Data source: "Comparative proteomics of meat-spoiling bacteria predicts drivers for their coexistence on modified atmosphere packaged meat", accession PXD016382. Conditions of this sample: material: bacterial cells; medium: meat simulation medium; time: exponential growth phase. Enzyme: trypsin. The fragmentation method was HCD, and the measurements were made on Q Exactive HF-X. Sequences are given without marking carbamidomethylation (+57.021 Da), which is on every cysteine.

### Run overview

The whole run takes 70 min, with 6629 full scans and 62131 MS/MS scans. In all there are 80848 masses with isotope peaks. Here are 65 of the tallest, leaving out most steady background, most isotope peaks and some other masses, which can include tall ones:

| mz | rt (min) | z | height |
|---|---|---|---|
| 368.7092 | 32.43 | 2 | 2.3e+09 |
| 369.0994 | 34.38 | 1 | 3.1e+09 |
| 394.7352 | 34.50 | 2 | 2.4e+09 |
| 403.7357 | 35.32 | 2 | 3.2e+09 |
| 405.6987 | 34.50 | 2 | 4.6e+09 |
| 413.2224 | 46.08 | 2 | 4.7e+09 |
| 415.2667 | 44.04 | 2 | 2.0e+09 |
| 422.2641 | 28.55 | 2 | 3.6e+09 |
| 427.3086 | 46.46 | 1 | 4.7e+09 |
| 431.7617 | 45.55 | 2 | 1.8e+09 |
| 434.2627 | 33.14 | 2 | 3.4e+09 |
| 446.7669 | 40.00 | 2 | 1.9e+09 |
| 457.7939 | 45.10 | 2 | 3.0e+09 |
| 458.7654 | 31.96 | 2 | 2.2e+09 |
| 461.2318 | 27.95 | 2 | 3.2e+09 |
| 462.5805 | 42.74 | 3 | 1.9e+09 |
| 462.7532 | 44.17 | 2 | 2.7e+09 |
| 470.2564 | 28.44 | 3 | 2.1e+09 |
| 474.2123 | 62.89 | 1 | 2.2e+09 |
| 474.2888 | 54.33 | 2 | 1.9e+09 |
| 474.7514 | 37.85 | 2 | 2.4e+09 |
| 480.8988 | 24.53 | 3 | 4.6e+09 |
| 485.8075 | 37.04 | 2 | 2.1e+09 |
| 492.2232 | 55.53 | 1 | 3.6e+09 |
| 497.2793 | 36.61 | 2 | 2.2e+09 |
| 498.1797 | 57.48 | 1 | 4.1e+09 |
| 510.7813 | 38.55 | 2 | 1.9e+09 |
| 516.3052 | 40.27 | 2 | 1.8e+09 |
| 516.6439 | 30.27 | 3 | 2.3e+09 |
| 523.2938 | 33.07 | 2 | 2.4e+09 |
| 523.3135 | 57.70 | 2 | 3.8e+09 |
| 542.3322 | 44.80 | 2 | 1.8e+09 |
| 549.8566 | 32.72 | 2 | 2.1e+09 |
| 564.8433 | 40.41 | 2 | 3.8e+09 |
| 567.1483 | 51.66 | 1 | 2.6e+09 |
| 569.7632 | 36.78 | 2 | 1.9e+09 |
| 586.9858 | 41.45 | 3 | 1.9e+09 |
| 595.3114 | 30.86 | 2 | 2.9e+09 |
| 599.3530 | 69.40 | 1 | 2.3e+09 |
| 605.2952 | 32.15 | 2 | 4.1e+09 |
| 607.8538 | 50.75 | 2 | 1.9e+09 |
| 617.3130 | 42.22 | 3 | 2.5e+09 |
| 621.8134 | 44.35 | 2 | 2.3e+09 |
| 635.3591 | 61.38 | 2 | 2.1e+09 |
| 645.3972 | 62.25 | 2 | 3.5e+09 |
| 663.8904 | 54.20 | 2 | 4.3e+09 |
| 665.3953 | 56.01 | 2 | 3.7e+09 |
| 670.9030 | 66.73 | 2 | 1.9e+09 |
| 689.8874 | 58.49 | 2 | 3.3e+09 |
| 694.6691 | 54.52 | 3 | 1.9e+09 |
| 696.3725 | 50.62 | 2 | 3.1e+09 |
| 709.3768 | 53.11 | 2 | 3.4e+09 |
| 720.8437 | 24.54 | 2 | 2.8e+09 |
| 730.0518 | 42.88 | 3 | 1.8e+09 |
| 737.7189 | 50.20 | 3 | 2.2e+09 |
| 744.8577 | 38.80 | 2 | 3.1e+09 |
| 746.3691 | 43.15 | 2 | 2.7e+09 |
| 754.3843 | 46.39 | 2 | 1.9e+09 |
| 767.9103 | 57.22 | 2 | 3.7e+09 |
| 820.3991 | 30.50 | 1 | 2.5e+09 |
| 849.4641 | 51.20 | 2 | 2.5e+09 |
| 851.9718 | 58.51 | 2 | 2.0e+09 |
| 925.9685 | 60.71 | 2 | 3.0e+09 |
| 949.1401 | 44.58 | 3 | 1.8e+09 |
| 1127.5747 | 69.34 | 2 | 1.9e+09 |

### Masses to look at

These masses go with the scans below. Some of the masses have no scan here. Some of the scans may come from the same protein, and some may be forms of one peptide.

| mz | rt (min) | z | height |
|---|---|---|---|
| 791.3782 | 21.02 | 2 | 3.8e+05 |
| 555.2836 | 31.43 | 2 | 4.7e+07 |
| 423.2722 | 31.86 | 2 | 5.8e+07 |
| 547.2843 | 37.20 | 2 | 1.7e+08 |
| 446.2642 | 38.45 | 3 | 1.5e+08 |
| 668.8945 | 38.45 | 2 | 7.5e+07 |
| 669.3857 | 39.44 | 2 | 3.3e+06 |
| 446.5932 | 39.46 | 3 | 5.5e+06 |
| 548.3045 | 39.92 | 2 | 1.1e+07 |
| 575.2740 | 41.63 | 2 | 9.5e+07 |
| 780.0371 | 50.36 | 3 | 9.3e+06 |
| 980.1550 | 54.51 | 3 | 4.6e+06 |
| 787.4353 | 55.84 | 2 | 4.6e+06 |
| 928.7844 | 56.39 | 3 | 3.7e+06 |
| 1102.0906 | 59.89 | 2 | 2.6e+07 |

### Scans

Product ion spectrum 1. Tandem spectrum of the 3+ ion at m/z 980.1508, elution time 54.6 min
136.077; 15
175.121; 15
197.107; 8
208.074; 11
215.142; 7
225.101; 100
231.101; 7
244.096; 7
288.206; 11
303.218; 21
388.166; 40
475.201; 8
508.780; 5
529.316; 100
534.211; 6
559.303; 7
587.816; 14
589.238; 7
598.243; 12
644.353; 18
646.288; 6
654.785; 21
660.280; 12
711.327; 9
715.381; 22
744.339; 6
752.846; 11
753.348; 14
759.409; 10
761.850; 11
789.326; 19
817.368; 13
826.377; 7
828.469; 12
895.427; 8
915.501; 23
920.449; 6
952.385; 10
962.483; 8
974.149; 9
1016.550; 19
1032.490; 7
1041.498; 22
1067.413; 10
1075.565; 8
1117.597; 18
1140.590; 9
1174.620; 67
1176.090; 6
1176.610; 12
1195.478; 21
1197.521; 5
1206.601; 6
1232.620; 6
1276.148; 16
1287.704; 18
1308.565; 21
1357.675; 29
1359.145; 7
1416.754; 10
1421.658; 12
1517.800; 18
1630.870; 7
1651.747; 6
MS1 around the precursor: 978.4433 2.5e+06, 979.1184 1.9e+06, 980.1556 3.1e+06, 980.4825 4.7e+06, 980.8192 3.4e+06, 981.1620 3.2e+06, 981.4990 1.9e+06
Sequence: SHYSNAEYDQLLTEIGTTSLADPEKR - very high, 99%
Labelled peaks: b2 = 225.101, y4 = 529.316, y11 = 1174.620, b3 = 388.166, y24^2 = 1357.675, y8 = 915.501, y6 = 715.381, y2 = 303.218, b11^2 = 654.785, b11 = 1308.565, b10 = 1195.478, y9 = 1016.550, b7 = 789.326, y14 = 1517.800, y12^2 = 644.353, y12 = 1287.704, y10 = 1117.597, y23^2 = 1276.148, y1 = 175.121, Imm-Y = 136.077, b13-NH3^2 = 753.348, y11^2 = 587.816, b14-H2O^2 = 817.368, b10^2 = 598.243, b6 = 660.280, y7 = 828.469, b12 = 1421.658, b13-H2O^2 = 752.846, b13^2 = 761.850, b8 = 952.385, y14^2 = 759.409, b9 = 1067.413, y13 = 1416.754, b12^2 = 711.327, prec-H2O^3 = 974.149, b4 = 475.201, a2 = 197.107, y19^2 = 1075.565, int TE = 231.101, int LT = 215.142, b14^2 = 826.377, b5 = 589.238, y10^2 = 559.303, int DQ = 244.096, y15 = 1630.870, b9^2 = 534.211, b14 = 1651.747, y22^2 = 1232.620, y9^2 = 508.780

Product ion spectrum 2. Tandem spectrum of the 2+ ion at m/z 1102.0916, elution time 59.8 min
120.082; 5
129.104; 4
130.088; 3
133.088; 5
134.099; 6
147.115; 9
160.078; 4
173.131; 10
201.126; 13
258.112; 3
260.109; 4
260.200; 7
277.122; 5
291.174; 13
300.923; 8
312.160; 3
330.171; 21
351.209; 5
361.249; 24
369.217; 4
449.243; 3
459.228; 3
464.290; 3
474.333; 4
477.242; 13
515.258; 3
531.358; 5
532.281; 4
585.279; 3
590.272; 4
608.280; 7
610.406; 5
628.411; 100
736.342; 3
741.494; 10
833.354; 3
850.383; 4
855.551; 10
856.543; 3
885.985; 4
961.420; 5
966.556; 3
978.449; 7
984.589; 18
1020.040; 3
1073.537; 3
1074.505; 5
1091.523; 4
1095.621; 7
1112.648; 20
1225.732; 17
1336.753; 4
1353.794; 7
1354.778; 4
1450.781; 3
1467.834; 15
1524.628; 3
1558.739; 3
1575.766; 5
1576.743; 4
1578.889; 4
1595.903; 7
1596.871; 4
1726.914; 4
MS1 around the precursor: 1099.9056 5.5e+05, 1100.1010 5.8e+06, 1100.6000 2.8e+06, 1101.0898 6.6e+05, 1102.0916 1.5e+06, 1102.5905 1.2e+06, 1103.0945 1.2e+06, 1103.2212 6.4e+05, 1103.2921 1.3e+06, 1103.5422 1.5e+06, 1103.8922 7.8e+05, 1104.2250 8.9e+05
Sequence: SLEFMQNQLQENLPGLTIK - very high, 99%
Labelled peaks: y6 = 628.411, y3 = 361.249, b3 = 330.171, y10 = 1112.648, y9 = 984.589, y11 = 1225.732, y13 = 1467.834, b2 = 201.126, b4 = 477.242, y7 = 741.494, a2 = 173.131, y1 = 147.115, b8 = 978.449, y2 = 260.200, y12 = 1353.794, b5 = 608.280, y10-NH3 = 1095.621, y14 = 1595.903, b13 = 1575.766, y5 = 531.358, b8-NH3 = 961.420, y6-H2O = 610.406, int EF = 277.122, b9-NH3 = 1074.505, Imm-F = 120.082, y12-NH3 = 1336.753, y1-H2O = 129.104, b9 = 1091.523, b7 = 850.383, y4 = 474.333, int MQ = 260.109, b5-H2O = 590.272, int PGLT = 369.217, b13-NH3 = 1558.739, b6 = 736.342, int QE = 258.112, b4-H2O = 459.228, y1-NH3 = 130.088, b7-NH3 = 833.354, b3-H2O = 312.160, a4 = 449.243

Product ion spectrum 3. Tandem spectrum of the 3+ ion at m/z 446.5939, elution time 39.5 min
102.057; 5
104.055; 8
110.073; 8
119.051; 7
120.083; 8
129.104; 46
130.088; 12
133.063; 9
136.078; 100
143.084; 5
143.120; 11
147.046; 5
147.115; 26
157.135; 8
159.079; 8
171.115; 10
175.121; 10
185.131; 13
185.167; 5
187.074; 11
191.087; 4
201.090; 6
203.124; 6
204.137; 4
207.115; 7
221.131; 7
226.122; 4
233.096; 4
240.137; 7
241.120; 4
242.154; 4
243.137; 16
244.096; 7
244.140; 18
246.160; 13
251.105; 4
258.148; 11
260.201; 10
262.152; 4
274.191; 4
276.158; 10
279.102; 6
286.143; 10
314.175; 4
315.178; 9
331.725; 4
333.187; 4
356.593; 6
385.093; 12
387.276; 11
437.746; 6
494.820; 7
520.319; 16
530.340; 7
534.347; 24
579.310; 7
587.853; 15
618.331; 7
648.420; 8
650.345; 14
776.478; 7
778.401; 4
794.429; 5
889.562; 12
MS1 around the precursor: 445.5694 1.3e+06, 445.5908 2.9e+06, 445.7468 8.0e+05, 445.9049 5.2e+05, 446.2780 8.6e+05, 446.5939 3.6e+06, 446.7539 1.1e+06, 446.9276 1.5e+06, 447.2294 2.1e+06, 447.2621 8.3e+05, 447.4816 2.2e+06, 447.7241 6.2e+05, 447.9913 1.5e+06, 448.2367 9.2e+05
Sequence: YN[+0.9840]AVLQKPYIK - very high, 99%
Labelled peaks: Imm-Y = 136.078, y1-H2O = 129.104, y1 = 147.115, y4 = 520.319, y10^2 = 587.853, y7 = 889.562, y1-NH3 = 130.088, y2 = 260.201, int N[+0.9840]AV = 286.143, y5 = 648.420, y8^2 = 494.820, y9^2 = 530.340, y6 = 776.478, b2 = 279.102, a2 = 251.105

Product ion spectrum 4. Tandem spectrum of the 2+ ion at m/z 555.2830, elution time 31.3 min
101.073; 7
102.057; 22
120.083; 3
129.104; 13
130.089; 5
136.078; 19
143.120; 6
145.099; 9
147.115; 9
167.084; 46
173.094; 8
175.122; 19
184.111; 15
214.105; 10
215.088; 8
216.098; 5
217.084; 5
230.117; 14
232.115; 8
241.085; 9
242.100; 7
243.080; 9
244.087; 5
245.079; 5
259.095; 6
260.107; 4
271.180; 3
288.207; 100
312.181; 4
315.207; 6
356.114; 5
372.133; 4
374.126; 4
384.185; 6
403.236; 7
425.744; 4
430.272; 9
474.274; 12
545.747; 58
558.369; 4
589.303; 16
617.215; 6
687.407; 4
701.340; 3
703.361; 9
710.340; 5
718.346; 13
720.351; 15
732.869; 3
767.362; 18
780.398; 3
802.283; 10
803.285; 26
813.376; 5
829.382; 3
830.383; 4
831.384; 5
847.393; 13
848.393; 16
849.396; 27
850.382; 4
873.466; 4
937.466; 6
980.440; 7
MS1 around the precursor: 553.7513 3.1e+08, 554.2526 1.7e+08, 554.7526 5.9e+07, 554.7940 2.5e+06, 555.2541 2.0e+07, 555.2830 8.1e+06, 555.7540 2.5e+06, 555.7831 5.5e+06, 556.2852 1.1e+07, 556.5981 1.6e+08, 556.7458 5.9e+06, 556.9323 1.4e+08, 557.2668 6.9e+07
Sequence: TAGIGPM[+15.9949]YQR - high, 90%
Labelled peaks: y1 = 175.122, Imm-Y = 136.078, y6 = 767.362, b3 = 230.117, a2 = 145.099, y6-CH4SO = 703.361, b2 = 173.094, Imm-Q = 101.073, y6^2 = 384.185, y8 = 937.466, y5 = 710.340, y8-CH4SO = 873.466
Likely also present: QMEEDADIR/2 at m/z 553.75, with y2 = 288.207, y3 = 403.236, y4 = 474.274, y5 = 589.303, y6 = 718.346, y7 = 847.393

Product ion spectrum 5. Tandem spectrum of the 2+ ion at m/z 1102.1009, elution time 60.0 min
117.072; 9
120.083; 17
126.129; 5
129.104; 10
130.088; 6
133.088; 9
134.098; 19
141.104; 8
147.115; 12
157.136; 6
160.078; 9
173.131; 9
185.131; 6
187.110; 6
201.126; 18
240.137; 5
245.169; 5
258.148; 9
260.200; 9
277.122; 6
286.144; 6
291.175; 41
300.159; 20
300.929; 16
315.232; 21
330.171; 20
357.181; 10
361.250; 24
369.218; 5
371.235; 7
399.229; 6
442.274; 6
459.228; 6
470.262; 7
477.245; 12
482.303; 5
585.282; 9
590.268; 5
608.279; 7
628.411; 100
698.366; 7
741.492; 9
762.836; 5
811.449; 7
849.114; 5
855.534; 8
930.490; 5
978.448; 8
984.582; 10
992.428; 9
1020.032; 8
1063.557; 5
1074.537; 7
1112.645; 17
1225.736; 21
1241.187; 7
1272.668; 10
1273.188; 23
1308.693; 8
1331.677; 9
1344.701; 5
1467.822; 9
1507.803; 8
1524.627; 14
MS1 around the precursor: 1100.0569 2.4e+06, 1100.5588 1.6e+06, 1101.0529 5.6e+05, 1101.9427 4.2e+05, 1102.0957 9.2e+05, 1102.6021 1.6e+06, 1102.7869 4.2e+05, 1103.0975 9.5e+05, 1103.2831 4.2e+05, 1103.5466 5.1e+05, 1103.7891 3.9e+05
Same precursor as scan 2 and at about the same time. Recurring here: scan 2's y2, y3, y6, y7, y9, y10, y11 and y13.
Sequence: SLEFMQNQLQENLPGLTIK - high, 90%
Labelled peaks: y6 = 628.411, y3 = 361.250, y11 = 1225.736, b3 = 330.171, b2 = 201.126, y10 = 1112.645, Imm-F = 120.083, b4 = 477.245, y1 = 147.115, y1-H2O = 129.104, y9 = 984.582, int ENL = 357.181, a2 = 173.131, y13 = 1467.822, y7 = 741.492, y2 = 260.200, b8 = 978.448, y8 = 855.534, b5 = 608.279, y1-NH3 = 130.088, b4-H2O = 459.228, int EF = 277.122, int PGLT = 369.218, int PGLTI = 482.303, b5-H2O = 590.268

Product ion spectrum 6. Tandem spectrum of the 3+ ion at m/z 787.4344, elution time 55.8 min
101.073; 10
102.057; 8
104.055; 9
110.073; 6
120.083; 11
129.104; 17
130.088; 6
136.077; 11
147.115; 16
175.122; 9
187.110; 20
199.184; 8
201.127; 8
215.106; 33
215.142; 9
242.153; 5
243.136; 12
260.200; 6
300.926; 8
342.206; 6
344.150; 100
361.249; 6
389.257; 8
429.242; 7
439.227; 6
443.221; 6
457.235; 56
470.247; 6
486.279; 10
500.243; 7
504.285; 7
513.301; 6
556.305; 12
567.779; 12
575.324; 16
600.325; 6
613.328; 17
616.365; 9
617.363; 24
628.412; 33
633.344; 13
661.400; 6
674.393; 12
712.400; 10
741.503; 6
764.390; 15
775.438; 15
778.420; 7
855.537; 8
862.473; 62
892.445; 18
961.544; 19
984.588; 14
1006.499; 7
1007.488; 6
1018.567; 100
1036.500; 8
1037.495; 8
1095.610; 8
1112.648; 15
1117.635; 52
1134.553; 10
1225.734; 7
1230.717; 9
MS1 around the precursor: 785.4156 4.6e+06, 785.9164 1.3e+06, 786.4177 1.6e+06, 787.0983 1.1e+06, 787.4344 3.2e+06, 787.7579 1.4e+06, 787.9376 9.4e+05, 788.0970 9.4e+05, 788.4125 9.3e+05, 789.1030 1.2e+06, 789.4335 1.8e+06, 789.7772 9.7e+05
Sequence: RSLEFMQNQLQENLPGLTIK with an M+1 precursor - very high, 99%
Labelled peaks: y6 = 628.412, b7 = 892.445, y1-H2O = 129.104, y1 = 147.115, y10 = 1112.648, b6 = 764.390, y9 = 984.588, b5 = 633.344, b9^2 = 567.779, Imm-F = 120.083, Imm-Q = 101.073, b9 = 1134.553, Imm-M = 104.055, Imm-E = 102.057, y8 = 855.537, y10-NH3 = 1095.610, y11 = 1225.734, b8 = 1006.499, y3 = 361.249, y7 = 741.503, y1-NH3 = 130.088, y2 = 260.200

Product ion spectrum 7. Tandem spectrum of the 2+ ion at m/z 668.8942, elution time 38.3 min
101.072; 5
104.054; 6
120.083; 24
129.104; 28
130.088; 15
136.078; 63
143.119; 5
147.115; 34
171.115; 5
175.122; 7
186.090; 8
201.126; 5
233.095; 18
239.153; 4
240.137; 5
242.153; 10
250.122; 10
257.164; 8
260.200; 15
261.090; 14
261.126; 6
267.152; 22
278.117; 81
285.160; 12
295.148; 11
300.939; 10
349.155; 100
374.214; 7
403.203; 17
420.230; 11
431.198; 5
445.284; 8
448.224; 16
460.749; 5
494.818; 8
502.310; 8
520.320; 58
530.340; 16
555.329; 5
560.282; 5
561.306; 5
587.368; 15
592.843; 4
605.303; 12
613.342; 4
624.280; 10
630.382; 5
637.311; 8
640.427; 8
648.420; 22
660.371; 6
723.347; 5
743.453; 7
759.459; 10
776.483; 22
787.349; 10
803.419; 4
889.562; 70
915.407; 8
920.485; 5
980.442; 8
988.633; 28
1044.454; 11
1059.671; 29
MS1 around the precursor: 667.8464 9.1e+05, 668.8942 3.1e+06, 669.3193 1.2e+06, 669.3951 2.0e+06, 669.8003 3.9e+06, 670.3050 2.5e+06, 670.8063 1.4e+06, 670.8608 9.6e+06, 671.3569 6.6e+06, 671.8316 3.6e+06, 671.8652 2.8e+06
Compared with scan 3, this peptide measures about 0.99 Da lighter. Recurring here: scan 3's y1, y2, y4, y5, y6, y7, y8^2 and y9^2. Shifted by that mass: scan 3's b2 to 278.117.
Sequence: YNAVLQKPYIK - very high, 99%
Labelled peaks: b3 = 349.155, b2 = 278.117, y7 = 889.562, Imm-Y = 136.078, y4 = 520.320, y1 = 147.115, y9 = 1059.671, y8 = 988.633, y1-H2O = 129.104, y5 = 648.420, y6 = 776.483, b4 = 448.224, y9^2 = 530.340, y1-NH3 = 130.088, y2 = 260.200, b2-NH3 = 261.090, int NAV = 285.160, a4 = 420.230, int LQ = 242.153, a2 = 250.122, int NA = 186.090, y4-H2O = 502.310, int QK = 257.164, y7^2 = 445.284, y8^2 = 494.818, int PYI = 374.214, int PY = 261.126, int AV-CO = 143.119, b4-NH3 = 431.198, Imm-Q = 101.072, b5 = 561.306, int AV = 171.115

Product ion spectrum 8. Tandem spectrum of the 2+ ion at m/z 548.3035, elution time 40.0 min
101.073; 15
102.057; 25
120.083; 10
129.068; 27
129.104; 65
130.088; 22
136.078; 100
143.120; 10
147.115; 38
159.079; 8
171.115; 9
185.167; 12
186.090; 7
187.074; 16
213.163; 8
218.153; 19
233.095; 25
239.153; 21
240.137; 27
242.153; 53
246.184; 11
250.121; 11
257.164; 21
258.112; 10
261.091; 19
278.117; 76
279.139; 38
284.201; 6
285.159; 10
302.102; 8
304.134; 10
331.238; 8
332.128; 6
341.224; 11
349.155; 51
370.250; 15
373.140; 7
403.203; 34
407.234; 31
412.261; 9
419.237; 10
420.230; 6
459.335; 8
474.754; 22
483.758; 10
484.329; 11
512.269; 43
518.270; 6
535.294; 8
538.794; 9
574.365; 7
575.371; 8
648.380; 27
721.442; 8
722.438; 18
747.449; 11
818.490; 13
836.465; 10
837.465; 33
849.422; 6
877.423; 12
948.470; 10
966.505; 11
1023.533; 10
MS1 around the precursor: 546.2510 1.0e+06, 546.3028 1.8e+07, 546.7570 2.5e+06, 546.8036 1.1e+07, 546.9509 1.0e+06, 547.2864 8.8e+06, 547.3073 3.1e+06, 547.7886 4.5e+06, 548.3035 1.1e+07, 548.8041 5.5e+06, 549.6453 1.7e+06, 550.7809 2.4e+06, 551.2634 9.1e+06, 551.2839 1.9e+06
Against scan 7, this peptide measures about 241.18 Da lighter. Recurring here: scan 7's b2 and b3. Moved by the same mass: that scan's y4 to 279.139 (y2 here), y5 to 407.234 (y3 here), y6 to 535.294 (y4 here), y7 to 648.380 (y5 here), y8 to 747.449 (y6 here).
Sequence: YNAVLQKPY - very high, 99%
Labelled peaks: Imm-Y = 136.078, b2 = 278.117, b3 = 349.155, y2 = 279.139, y3 = 407.234, y5 = 648.380, b2-NH3 = 261.091, int LQK = 370.250, Imm-Q = 101.073, y7 = 818.490, y6 = 747.449, int VLQ = 341.224, a2 = 250.121, int NAV = 285.159, int AVLQ = 412.261, y4 = 535.294, int AVL = 284.201, y4-NH3 = 518.270, b3-NH3 = 332.128

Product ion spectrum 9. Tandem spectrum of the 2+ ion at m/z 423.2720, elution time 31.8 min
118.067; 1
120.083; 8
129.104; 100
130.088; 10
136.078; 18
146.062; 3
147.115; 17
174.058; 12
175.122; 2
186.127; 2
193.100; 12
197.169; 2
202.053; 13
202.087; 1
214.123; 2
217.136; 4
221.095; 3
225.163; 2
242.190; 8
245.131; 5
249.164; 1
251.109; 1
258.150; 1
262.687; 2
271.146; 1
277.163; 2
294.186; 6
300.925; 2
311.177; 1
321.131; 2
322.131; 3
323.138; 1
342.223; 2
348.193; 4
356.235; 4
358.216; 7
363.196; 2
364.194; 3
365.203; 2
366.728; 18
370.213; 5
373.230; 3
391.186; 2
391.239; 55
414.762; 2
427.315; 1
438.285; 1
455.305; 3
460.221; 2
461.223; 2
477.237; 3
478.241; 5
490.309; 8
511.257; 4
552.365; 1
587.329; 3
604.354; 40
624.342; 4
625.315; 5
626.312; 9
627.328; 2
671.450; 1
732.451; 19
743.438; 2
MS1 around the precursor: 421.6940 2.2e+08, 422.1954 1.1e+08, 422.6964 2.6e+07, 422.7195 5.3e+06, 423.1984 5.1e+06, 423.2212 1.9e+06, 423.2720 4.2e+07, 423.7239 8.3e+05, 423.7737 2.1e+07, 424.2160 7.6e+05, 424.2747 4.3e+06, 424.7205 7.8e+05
Sequence: LKNVPFK - very high, 99%
Labelled peaks: y1-H2O = 129.104, y3 = 391.239, y5 = 604.354, y6 = 732.451, y6^2 = 366.728, y1 = 147.115, y1-NH3 = 130.088, Imm-F = 120.083, b2 = 242.190, y4 = 490.309, y6-NH3^2 = 358.216, y2 = 294.186, int PF = 245.131, b3 = 356.235, int PF-CO = 217.136, y5-NH3 = 587.329, y3-H2O = 373.230, b4 = 455.305, b2-NH3 = 225.163, prec-NH3^2 = 414.762, int NV-CO = 186.127, int NV = 214.123, int NVP = 311.177

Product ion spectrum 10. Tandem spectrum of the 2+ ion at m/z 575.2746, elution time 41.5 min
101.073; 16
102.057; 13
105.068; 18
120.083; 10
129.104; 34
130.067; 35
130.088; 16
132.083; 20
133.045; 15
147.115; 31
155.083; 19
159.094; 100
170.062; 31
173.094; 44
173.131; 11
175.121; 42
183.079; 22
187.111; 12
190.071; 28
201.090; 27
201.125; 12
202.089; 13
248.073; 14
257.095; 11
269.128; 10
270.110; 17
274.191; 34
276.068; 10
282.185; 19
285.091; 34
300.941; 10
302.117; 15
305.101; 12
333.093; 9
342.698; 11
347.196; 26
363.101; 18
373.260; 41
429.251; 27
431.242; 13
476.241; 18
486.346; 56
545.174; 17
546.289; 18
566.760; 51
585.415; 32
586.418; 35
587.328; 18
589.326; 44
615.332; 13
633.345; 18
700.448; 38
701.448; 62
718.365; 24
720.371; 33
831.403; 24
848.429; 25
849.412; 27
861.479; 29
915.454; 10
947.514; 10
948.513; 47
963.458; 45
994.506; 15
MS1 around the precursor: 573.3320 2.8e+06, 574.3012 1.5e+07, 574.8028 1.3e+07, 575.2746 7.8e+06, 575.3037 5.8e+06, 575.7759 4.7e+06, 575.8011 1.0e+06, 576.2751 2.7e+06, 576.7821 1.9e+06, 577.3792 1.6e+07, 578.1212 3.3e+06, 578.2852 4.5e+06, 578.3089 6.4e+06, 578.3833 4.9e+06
Sequence: WDQMLEAEK - very high, 99%
Labelled peaks: Imm-W = 159.094, prec-NH3^2 = 566.760, y8 = 963.458, y5 = 589.326, y1-H2O = 129.104, y6 = 720.371, y1 = 147.115, y3 = 347.196, y7 = 848.429, y7-NH3 = 831.403, y4 = 476.241, Imm-Q = 101.073, y1-NH3 = 130.088, b2 = 302.117, Imm-E = 102.057

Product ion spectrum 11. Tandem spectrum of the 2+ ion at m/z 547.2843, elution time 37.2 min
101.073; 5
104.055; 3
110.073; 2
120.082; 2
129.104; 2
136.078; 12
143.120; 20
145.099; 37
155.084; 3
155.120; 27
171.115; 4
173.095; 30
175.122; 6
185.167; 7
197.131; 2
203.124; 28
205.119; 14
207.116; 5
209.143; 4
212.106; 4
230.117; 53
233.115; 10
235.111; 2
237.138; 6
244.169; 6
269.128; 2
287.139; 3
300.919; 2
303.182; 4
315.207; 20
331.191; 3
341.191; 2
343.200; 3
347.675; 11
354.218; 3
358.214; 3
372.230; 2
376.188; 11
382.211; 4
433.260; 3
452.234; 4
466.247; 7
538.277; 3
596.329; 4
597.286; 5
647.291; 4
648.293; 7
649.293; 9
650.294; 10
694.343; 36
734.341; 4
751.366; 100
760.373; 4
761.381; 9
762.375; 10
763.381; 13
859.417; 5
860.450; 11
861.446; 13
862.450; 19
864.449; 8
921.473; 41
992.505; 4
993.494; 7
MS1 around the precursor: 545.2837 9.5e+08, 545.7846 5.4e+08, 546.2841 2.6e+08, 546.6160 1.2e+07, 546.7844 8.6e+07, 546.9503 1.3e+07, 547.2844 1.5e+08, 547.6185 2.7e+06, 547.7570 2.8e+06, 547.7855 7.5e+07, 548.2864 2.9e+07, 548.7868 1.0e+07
Against scan 4, the neutral mass is about 16.00 Da lighter. Shared peaks include scan 4's b2, b3 and y1. Moved by the same mass, divided by the ion's charge: scan 4's y5 to 694.343, y6 to 751.366, y6^2 to 376.188, y8 to 921.473.
Sequence: TAGIGPMYQR - very high, 99%
Labelled peaks: y6 = 751.366, b3 = 230.117, y8 = 921.473, a2 = 145.099, y5 = 694.343, b2 = 173.095, int GI-CO = 143.120, a4 = 315.207, Imm-Y = 136.078, y6^2 = 376.188, y5^2 = 347.675, y7 = 864.449, y3 = 466.247, y1 = 175.122, Imm-Q = 101.073, y4 = 597.286, int GI = 171.115, b5-H2O = 382.211, b3-H2O = 212.106, y6-NH3 = 734.341, y2 = 303.182, y9 = 992.505, b4 = 343.200, prec-H2O^2 = 538.277, Imm-M = 104.055, b2-H2O = 155.084

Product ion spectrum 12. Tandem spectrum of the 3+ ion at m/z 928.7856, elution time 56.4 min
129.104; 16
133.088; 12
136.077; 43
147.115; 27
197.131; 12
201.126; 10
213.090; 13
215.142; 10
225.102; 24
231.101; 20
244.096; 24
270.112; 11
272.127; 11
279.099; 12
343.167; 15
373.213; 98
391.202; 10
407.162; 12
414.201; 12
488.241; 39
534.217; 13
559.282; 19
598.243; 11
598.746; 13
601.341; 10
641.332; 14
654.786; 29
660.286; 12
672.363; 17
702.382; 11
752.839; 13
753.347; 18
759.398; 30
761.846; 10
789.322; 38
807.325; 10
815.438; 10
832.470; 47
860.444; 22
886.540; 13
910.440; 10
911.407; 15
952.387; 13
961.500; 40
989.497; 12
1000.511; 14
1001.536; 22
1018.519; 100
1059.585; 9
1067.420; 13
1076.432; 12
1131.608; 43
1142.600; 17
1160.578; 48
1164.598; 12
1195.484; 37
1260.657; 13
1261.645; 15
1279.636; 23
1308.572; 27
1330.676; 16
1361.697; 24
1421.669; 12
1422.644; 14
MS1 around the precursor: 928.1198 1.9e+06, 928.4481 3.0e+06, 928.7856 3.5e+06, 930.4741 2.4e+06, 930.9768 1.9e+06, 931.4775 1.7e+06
Sequence: SHYSNAEYDQLLTEIGTTSLADPEK with an M+2 precursor - very high, 99%
Labelled peaks: y10 = 1018.519, y3 = 373.213, Imm-Y = 136.077, y11 = 1131.608, y9 = 961.500, y4 = 488.241, b7 = 789.322, b10 = 1195.484, y7 = 759.398, b11^2 = 654.786, y1 = 147.115, b11 = 1308.572, b2 = 225.102, y13 = 1361.697, int DQ = 244.096, y23^2 = 1279.636, y8 = 860.444, int TE = 231.101, y5 = 559.282, b13-NH3^2 = 753.347, y6 = 672.363, y1-H2O = 129.104, y10-H2O = 1000.511, b13-H2O^2 = 752.839, int DP = 213.090, b8 = 952.387, b9^2 = 534.217, y12 = 1260.657, b10^2 13C = 598.746, b9 = 1067.420, int YD = 279.099, int YDQ = 407.162, b12 = 1421.669, b6 = 660.286, int LT-H2O = 197.131, b10^2 = 598.243, int LT = 215.142, b13^2 = 761.846, int SL = 201.126

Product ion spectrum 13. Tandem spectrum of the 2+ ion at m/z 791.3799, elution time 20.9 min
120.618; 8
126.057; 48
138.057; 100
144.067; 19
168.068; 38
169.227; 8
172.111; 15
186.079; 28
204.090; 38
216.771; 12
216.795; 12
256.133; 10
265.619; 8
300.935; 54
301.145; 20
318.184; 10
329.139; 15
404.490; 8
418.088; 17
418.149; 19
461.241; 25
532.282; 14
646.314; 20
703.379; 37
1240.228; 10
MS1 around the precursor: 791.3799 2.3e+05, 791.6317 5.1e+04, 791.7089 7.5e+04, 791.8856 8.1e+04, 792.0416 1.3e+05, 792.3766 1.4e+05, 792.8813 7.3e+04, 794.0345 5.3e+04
Sequence: VTLEM[+15.9949]LSDDTENAK - low, 60%
Labelled peaks: b6 = 703.379, y4 = 461.241

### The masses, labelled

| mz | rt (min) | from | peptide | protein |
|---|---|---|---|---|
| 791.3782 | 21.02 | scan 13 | VTLEM[+15.9949]LSDDTENAK (uncertain) | Peptide ABC transporter substrate-binding protein (A0AAW9JWV7), if the peptide is right |
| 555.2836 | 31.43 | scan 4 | TAGIGPM[+15.9949]YQR | Peptide ABC transporter substrate-binding protein (A0AAW9JWV7) |
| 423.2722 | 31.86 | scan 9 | LKNVPFK | Peptide ABC transporter substrate-binding protein (A0AAW9JWV7) |
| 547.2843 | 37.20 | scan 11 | TAGIGPMYQR | Peptide ABC transporter substrate-binding protein (A0AAW9JWV7) |
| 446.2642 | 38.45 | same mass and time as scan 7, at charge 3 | YNAVLQKPYIK | Peptide ABC transporter substrate-binding protein (A0AAW9JWV7) |
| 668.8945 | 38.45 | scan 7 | YNAVLQKPYIK | Peptide ABC transporter substrate-binding protein (A0AAW9JWV7) |
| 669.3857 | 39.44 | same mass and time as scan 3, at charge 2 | YN[+0.9840]AVLQKPYIK | Peptide ABC transporter substrate-binding protein (A0AAW9JWV7) |
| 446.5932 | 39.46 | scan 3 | YN[+0.9840]AVLQKPYIK | Peptide ABC transporter substrate-binding protein (A0AAW9JWV7) |
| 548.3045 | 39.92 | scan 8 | YNAVLQKPY | Peptide ABC transporter substrate-binding protein (A0AAW9JWV7) |
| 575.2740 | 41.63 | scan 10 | WDQMLEAEK | Peptide ABC transporter substrate-binding protein (A0AAW9JWV7) |
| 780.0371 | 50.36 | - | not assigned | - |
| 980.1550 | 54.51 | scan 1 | SHYSNAEYDQLLTEIGTTSLADPEKR | Peptide ABC transporter substrate-binding protein (A0AAW9JWV7) |
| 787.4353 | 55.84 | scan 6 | RSLEFMQNQLQENLPGLTIK with an M+1 precursor | Peptide ABC transporter substrate-binding protein (A0AAW9JWV7) |
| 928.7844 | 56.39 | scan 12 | SHYSNAEYDQLLTEIGTTSLADPEK with an M+2 precursor | Peptide ABC transporter substrate-binding protein (A0AAW9JWV7) |
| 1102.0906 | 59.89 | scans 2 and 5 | SLEFMQNQLQENLPGLTIK | Peptide ABC transporter substrate-binding protein (A0AAW9JWV7) |

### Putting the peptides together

- Scans 1, 2, 3, 4, 5, 6, 7, 8, 9, 10, 11 and 12: 9 peptides of Peptide ABC transporter substrate-binding protein (RAK27_15790, A0AAW9JWV7). These scans cover residues 415-441, 482-516 and 521-541 of its 562 residues. Scan 13 may belong here too.